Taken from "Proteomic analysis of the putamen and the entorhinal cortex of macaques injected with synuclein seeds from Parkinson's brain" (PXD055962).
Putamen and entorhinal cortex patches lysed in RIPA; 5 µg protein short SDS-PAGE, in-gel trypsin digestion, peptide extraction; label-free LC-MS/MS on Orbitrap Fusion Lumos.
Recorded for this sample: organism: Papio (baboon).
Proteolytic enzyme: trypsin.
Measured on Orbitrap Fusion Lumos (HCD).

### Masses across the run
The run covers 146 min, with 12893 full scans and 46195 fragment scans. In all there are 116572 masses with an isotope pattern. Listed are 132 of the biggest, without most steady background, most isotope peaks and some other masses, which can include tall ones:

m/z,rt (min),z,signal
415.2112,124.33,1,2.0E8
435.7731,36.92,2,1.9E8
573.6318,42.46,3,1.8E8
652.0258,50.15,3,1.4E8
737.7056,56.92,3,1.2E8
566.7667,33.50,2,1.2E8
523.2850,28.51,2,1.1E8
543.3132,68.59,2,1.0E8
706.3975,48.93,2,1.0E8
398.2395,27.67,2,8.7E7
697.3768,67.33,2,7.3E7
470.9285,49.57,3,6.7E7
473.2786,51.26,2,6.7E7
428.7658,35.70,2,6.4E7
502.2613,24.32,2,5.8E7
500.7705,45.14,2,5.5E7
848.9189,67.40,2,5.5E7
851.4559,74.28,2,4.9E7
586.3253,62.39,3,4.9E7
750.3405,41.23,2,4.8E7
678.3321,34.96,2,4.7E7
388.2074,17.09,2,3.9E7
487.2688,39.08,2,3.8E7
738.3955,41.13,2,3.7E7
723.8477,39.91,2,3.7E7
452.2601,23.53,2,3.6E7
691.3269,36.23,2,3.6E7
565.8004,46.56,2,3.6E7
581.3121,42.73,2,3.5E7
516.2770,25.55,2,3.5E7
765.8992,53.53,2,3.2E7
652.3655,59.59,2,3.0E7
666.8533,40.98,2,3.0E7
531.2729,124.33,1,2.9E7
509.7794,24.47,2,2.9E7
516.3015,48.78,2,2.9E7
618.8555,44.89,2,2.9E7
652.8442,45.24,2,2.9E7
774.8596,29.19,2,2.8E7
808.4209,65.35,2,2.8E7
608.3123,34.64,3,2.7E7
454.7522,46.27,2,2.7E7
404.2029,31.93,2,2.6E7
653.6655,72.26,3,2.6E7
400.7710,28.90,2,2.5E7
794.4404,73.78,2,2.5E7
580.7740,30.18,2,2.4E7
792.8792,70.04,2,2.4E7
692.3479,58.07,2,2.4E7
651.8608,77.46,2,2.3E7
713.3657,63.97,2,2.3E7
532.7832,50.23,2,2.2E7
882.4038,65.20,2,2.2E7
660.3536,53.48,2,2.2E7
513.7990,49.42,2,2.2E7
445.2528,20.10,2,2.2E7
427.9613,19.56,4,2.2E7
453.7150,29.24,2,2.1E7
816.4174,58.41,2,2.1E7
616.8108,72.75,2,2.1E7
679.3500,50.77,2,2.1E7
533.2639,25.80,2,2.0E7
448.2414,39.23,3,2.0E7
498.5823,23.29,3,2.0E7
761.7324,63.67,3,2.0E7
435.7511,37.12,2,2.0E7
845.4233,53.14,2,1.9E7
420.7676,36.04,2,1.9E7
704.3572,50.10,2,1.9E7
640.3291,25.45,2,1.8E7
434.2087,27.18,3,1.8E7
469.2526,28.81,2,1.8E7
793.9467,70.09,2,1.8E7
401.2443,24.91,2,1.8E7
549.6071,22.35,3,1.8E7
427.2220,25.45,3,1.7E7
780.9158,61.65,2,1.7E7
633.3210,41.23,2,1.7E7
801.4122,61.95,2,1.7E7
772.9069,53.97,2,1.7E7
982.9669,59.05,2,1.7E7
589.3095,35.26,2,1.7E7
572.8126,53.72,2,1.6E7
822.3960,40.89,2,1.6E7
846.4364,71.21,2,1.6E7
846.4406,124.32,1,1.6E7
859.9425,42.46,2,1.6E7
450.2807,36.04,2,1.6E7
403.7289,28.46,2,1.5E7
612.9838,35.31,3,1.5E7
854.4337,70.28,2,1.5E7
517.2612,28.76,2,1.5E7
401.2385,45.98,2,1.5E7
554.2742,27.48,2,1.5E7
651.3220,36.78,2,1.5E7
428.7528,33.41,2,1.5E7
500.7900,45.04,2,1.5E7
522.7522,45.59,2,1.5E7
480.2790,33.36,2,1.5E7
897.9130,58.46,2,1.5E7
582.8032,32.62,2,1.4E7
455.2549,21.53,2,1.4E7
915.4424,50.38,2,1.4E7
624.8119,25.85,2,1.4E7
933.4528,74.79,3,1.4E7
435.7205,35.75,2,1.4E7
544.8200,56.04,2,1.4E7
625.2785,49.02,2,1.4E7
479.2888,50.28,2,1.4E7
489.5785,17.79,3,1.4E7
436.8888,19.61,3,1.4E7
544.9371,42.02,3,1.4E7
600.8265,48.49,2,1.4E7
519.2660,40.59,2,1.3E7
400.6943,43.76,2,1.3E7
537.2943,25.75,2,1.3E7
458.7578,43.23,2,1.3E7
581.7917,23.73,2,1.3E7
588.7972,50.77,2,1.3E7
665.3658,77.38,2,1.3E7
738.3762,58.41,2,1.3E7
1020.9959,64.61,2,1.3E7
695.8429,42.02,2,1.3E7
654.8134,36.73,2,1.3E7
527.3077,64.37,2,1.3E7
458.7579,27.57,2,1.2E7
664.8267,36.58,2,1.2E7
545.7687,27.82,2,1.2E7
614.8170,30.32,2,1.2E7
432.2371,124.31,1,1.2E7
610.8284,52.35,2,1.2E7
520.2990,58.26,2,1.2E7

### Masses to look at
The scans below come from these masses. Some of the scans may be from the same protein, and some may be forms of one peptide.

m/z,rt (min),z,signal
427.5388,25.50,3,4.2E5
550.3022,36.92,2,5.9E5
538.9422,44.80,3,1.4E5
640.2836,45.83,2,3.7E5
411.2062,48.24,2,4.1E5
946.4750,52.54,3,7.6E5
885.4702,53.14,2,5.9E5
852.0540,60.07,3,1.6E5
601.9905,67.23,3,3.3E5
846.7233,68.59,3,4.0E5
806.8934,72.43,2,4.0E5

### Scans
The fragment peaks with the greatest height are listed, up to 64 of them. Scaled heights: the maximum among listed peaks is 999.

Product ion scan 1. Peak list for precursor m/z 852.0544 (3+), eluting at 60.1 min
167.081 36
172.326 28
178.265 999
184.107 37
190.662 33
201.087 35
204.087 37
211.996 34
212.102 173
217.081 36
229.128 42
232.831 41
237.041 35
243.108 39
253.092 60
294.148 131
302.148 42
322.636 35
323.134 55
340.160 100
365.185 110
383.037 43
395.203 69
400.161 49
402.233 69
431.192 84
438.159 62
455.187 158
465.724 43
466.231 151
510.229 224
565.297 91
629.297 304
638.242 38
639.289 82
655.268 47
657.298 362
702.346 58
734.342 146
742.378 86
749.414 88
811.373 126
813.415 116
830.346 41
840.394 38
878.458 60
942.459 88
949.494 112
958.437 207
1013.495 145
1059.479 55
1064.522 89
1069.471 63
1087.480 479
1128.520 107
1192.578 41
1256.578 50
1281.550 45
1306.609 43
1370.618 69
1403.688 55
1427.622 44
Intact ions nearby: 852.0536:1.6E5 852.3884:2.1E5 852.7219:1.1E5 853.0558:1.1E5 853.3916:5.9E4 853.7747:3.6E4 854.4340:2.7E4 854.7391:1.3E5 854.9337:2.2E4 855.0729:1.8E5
Peak labels: internal PN-CO = 184.107, internal AE = 201.087, internal PN = 212.102, internal NQ = 243.108, internal HD = 253.092, y2 = 294.148, internal FPG = 302.148, internal PNQ = 340.160, y3 = 365.185, b4 = 395.203, internal HDF = 400.161, y4-CH4SO = 402.233, internal PGFE = 431.192, internal PNQD = 455.187, y4 = 466.231, b5 = 510.229, y5-CH4SO = 565.297, y5 = 629.297, b6-H2O = 639.289, internal PNQDAE = 655.268, b6 = 657.298, y13-CH4SO^2 = 702.346, y13^2 = 734.342, y6 = 742.378, y7-CH4SO = 749.414, b8 = 811.373, y7 = 813.415, y8-CH4SO = 878.458, y8 = 942.459, y9-CH4SO = 949.494, b9 = 958.437, y9 = 1013.495, y10-CH4SO = 1064.522, b10-H2O = 1069.471, b10 = 1087.480, y10 = 1128.520, y11-CH4SO = 1192.578, y11 = 1256.578, b12-NH3 = 1281.550, y12 = 1370.618
First choice: GSIHDFPGFEPNQDAEALYTAM[Oxidation]K
Estimated probability: 99%
From: Annexin (ANXA6, A0A2I3LXD9, Papio anubis)

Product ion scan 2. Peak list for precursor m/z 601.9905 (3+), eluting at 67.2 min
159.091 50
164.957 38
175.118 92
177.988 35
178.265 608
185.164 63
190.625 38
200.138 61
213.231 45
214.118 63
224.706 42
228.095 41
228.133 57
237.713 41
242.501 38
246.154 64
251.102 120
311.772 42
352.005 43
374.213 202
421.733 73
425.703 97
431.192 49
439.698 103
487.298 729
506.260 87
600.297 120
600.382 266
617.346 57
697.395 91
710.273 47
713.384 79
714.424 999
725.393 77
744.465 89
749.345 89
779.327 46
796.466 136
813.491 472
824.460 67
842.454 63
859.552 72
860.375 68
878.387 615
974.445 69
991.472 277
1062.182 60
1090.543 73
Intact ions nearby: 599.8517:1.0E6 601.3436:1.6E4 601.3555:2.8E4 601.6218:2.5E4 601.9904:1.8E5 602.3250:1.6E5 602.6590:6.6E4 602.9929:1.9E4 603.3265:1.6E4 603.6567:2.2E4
Peak labels: y1 = 175.118, internal NI-CO = 200.138, internal VN = 214.118, internal NI = 228.133, y2 = 246.154, a2 = 251.102, y3 = 374.213, b7^2 = 439.698, y4 = 487.298, b4 = 506.260, y5 = 600.382, y6-NH3 = 697.395, y6 = 714.424, b6 = 749.345, y7-NH3 = 796.466, y7 = 813.491, b7-H2O = 860.375, b7 = 878.387, b8-NH3 = 974.445, b8 = 991.472, b9 = 1090.543
First choice: DYKVDQEIVNIIQAR
Estimated probability: 99%
From: NADH dehydrogenase [ubiquinone] 1 beta subcomplex subunit 10 (NDUFB10, A0A096NKY8, Papio anubis)

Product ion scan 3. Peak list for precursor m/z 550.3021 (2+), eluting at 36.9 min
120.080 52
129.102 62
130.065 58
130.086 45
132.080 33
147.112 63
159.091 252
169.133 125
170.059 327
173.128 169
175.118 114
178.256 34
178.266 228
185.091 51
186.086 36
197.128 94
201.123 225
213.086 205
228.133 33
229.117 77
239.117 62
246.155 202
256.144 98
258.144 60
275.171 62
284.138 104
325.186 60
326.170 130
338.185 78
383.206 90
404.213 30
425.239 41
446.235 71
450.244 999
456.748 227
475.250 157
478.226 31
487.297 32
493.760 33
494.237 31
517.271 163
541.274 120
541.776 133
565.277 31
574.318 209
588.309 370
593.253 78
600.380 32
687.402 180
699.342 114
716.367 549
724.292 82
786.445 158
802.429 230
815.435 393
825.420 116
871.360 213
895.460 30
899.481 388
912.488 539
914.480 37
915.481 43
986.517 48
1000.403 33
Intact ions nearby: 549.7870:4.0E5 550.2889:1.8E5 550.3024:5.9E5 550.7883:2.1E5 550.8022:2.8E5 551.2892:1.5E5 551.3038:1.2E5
Peak labels: y1-H2O = 129.102, y1-NH3 = 130.086, y1 = 147.112, a2 = 173.128, b2 = 201.123, y2-NH3 = 258.144, y2 = 275.171, internal PDI = 326.170, y3 = 404.213, internal PDIV = 425.239, y8^2 = 450.244, y4 = 475.250, y9^2 = 493.760, y5 = 574.318, y6 = 687.402, y7 = 802.429, y8 = 899.481, y9 = 986.517
First choice: LSPDIVAEQK
Estimated probability: 99%
From: NAD(P)H dehydrogenase [quinone] 1 (NQO1, A0A2I3M1D6, Papio anubis)

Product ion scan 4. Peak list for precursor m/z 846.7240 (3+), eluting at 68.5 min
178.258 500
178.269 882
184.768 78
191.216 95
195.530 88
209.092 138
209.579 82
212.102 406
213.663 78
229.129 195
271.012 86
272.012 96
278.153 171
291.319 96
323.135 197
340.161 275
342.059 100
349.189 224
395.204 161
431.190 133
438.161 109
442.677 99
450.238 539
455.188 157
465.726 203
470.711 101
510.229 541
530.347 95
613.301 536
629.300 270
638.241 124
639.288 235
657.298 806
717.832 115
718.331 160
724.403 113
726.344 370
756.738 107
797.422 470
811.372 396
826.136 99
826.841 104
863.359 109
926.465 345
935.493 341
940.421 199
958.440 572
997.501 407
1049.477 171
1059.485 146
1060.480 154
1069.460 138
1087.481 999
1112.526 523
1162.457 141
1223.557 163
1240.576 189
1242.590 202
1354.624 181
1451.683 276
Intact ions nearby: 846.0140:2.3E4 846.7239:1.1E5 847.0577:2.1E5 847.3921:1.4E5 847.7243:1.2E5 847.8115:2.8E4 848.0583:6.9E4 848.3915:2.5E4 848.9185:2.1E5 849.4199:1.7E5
Compared with scan 1, this peptide measures about 15.99 Da lighter. Shared peaks include that scan's b4, b5, b6, b8, b9 and b10. Moved by the same mass: scan 1's y2 to 278.153, y3 to 349.189, y4 to 450.238, y5 to 613.301, y7 to 797.422.
Peak labels: internal PN = 212.102, y2 = 278.153, internal PNQ = 340.161, y3 = 349.189, b4 = 395.204, internal PGFE = 431.190, y4 = 450.238, internal PNQD = 455.188, b5 = 510.229, y5 = 613.301, a6 = 629.300, b6-H2O = 639.288, b6 = 657.298, y13-NH3^2 = 717.832, y13-NH3^2 M+1 = 718.331, y13^2 = 726.344, y7 = 797.422, b8 = 811.372, y8 = 926.465, b9-H2O = 940.421, b9 = 958.440, y9 = 997.501, a10 = 1059.485, a10 M+1 = 1060.480, b10 = 1087.481, y10 = 1112.526, y11-NH3 = 1223.557, y11 = 1240.576, y12 = 1354.624, y13 = 1451.683
First choice: GSIHDFPGFEPNQDAEALYTAMK
Estimated probability: 99%
From: Annexin (ANXA6, A0A2I3LXD9, Papio anubis)

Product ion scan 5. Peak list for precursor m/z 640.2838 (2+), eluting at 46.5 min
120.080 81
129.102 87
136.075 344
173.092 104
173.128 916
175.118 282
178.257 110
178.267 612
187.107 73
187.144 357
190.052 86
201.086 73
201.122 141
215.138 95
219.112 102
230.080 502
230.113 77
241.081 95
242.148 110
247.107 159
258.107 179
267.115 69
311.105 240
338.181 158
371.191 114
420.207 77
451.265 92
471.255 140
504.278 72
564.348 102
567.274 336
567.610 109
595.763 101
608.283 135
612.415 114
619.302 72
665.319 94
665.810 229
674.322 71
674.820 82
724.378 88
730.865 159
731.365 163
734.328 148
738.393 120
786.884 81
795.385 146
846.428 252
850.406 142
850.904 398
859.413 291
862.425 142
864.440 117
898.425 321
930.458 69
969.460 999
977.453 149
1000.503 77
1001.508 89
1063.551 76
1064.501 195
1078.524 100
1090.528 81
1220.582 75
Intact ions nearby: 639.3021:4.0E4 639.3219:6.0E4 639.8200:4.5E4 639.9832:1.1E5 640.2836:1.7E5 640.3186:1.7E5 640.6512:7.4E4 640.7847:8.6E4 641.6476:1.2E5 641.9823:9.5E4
Peak labels: Imm-Y = 136.075, y1 = 175.118, b2-CH4SO = 247.107, b2 = 311.105, y2 = 338.181, y3 = 451.265, y4 = 564.348, parent-CH4SO^2 = 608.283, y5 = 738.393, y6 = 898.425, y7 = 969.460
First choice: YM[Oxidation]AC[Carbamidomethyl]C[Propionamide]LLYR
Estimated probability: 90%
From: Tubulin alpha chain (A0A096P3B3, Papio anubis)

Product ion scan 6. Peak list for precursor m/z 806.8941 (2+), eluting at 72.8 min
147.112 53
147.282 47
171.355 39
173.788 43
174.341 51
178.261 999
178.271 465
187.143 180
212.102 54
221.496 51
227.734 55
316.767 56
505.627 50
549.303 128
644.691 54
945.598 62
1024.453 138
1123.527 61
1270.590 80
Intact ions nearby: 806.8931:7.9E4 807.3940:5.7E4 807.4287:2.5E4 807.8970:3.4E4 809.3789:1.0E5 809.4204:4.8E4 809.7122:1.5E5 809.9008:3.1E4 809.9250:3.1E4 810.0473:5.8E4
Peak labels: nothing assigned
First choice: no confident match

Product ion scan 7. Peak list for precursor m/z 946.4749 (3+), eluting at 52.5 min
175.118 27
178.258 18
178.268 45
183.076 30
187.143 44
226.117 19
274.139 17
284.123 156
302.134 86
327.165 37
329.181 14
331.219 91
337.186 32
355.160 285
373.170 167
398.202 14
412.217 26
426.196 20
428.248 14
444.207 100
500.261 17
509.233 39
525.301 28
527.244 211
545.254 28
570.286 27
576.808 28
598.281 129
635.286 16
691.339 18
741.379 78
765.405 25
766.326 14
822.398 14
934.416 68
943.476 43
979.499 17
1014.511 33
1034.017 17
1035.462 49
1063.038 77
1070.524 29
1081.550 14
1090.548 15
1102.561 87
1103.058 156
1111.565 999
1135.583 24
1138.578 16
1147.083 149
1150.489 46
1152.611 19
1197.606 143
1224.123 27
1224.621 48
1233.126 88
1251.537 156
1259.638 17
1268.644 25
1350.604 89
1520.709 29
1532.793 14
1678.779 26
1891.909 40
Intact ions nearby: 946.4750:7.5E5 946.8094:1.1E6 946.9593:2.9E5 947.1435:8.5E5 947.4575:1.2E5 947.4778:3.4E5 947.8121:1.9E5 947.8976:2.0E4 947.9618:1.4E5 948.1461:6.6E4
Peak labels: nothing assigned
First choice: unassigned

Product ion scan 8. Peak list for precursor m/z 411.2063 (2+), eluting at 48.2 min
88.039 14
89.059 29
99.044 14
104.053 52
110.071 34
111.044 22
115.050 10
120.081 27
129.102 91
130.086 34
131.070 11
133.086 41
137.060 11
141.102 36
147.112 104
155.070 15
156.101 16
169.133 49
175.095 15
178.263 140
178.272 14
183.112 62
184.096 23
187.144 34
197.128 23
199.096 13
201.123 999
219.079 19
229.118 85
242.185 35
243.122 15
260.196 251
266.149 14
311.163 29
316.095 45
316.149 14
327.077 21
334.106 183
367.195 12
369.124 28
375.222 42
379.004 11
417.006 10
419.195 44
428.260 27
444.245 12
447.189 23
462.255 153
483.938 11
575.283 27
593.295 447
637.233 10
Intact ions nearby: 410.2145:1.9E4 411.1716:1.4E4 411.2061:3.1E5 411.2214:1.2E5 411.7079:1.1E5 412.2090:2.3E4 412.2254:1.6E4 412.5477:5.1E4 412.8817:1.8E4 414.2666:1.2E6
Peak labels: a1 = 88.039, Imm-M = 104.053, y1-H2O = 129.102, y1-NH3 = 130.086, y1 = 147.112, a2 = 201.123, internal MS = 219.079, b2 = 229.118, y2-H2O = 242.185, y2 = 260.196, internal MSD-H2O = 316.095, internal SDL = 316.149, internal MSD = 334.106, y3 = 375.222, a4 = 419.195, y4-H2O = 444.245, b4 = 447.189, y4 = 462.255, y5-H2O = 575.283, y5 = 593.295
First choice: DLMSDLK
Estimated probability: 99%
From: Annexin (ANXA6, A0A2I3LXD9, Papio anubis)

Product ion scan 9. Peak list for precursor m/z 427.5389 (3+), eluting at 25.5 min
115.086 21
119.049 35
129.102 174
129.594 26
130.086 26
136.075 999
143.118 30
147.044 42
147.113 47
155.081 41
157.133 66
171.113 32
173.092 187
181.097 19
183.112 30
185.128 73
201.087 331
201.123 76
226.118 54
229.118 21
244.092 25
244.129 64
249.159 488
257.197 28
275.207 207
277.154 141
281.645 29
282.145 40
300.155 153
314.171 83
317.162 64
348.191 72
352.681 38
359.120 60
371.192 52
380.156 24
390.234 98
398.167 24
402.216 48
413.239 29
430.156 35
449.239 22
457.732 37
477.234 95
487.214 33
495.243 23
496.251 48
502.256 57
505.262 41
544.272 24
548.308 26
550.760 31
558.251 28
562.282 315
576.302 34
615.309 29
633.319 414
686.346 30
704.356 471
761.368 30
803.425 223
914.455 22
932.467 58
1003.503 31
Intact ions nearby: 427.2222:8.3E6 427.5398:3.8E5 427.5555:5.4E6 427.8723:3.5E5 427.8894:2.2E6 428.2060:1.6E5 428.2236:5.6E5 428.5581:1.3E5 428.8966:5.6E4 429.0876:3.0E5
Peak labels: Imm-Y = 136.075, y5^2 = 317.162, y6^2 = 352.681, y9^2 = 495.243, y4 = 496.251, y10-NH3^2 = 550.760, y5-H2O = 615.309, y5 = 633.319, y6-H2O = 686.346, y6 = 704.356, y7 = 761.368
First choice: YQDLGAHYSAR
Estimated probability: 90%
From: NADH dehydrogenase [ubiquinone] 1 beta subcomplex subunit 10 (NDUFB10, A0A096NKY8, Papio anubis)

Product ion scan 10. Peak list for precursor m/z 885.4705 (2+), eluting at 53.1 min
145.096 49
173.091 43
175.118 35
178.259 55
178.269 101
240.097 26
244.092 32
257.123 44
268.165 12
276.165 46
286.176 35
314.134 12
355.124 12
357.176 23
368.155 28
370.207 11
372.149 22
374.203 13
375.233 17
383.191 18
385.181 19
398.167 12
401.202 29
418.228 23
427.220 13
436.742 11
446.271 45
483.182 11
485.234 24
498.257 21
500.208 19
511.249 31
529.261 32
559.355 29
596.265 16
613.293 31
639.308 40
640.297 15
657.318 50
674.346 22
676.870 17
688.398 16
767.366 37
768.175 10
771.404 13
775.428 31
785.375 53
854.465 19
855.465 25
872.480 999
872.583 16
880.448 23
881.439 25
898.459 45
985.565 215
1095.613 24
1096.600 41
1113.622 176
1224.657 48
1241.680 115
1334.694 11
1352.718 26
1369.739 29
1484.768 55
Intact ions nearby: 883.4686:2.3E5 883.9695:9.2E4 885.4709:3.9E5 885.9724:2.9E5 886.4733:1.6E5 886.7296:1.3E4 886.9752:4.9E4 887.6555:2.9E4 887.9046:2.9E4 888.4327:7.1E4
Peak labels: a2 = 145.096, b2 = 173.091, y1 = 175.118, internal DQ = 244.092, internal QQ = 257.123, b3-H2O = 268.165, y2 = 276.165, b3 = 286.176, internal PSE = 314.134, internal LDQ = 357.176, internal QQI = 370.207, internal DQQ = 372.149, y3 = 375.233, b4-H2O = 383.191, internal QQQ = 385.181, b4 = 401.202, internal IPSE = 427.220, y8^2 = 436.742, y4 = 446.271, internal LDQQ = 485.234, internal PSEIA = 498.257, internal DQQQ = 500.208, b5-H2O = 511.249, b5 = 529.261, y5 = 559.355, b6-H2O = 639.308, b6-NH3 = 640.297, b6 = 657.318, y6 = 688.398, b7-H2O = 767.366, y7 = 775.428, b7 = 785.375, y8-H2O = 854.465, y8 = 872.480, b8-H2O = 880.448, b8-NH3 = 881.439, b8 = 898.459, y9 = 985.565, y10-H2O = 1095.613, y10-NH3 = 1096.600, y10 = 1113.622, y11-NH3 = 1224.657, y11 = 1241.680, y12-NH3 = 1352.718, y12 = 1369.739, y13 = 1484.768
First choice: TALDQQQIPSEIAVTR
Estimated probability: 99%
From: Leucine-rich PPR motif-containing protein, mitochondrial (LRPPRC, A0A096N260, Papio anubis)

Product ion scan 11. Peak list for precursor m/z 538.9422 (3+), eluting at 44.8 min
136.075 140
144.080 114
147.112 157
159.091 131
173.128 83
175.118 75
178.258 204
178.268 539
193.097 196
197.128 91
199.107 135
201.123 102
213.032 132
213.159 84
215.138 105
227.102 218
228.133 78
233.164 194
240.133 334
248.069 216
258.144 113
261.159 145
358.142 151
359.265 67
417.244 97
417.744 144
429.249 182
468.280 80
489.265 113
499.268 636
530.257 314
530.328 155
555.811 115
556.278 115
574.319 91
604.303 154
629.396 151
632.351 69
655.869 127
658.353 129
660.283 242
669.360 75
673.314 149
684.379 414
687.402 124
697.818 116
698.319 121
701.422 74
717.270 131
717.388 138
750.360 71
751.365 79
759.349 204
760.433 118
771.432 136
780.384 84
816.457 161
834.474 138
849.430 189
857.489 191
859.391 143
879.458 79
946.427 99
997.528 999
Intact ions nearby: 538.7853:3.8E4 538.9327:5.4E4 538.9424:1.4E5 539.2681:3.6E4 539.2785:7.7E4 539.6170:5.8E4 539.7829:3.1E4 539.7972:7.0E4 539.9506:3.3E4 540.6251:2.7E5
Peak labels: y1 = 175.118, internal GSL-H2O = 240.133, b2 = 248.069, internal GSL = 258.144, internal PELK = 468.280, y8^2 = 499.268, y4 = 530.257, y9^2 = 555.811, y11^2 = 655.869, y5 = 658.353, y12^2 = 684.379, y6 = 771.432, y8 = 997.528
First choice: SC[Carbamidomethyl]GSLLPELKPEER
Estimated probability: 99%
From: Leucine-rich PPR motif-containing protein, mitochondrial (LRPPRC, A0A096N260, Papio anubis)

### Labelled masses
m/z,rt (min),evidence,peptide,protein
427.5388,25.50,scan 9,YQDLGAHYSAR,NDUFB10
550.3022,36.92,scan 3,LSPDIVAEQK,NQO1
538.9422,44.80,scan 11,SC[Carbamidomethyl]GSLLPELKPEER,LRPPRC
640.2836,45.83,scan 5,YM[Oxidation]AC[Carbamidomethyl]C[Propionamide]LLYR,Tubulin alpha chain (A0A096P3B3)
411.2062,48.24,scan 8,DLMSDLK,ANXA6
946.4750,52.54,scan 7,unlabelled,-
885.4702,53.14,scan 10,TALDQQQIPSEIAVTR,LRPPRC
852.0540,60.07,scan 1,GSIHDFPGFEPNQDAEALYTAM[Oxidation]K,ANXA6
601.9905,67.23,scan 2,DYKVDQEIVNIIQAR,NDUFB10
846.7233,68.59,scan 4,GSIHDFPGFEPNQDAEALYTAMK,ANXA6
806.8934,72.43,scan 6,unlabelled,-

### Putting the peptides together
- Scans 1, 4 and 8: 2 peptides of Annexin (ANXA6, A0A2I3LXD9, Papio anubis). These scans cover residues 12-34 and 412-418 of its 673 residues.
- Scans 2 and 9: 2 peptides of NADH dehydrogenase [ubiquinone] 1 beta subcomplex subunit 10 (NDUFB10, A0A096NKY8, Papio anubis). These scans cover residues 95-109 and 143-153 of its 178 residues.
- Scans 10 and 11: 2 peptides of Leucine-rich PPR motif-containing protein, mitochondrial (LRPPRC, A0A096N260, Papio anubis). These scans cover residues 193-206 and 1196-1211 of its 1461 residues.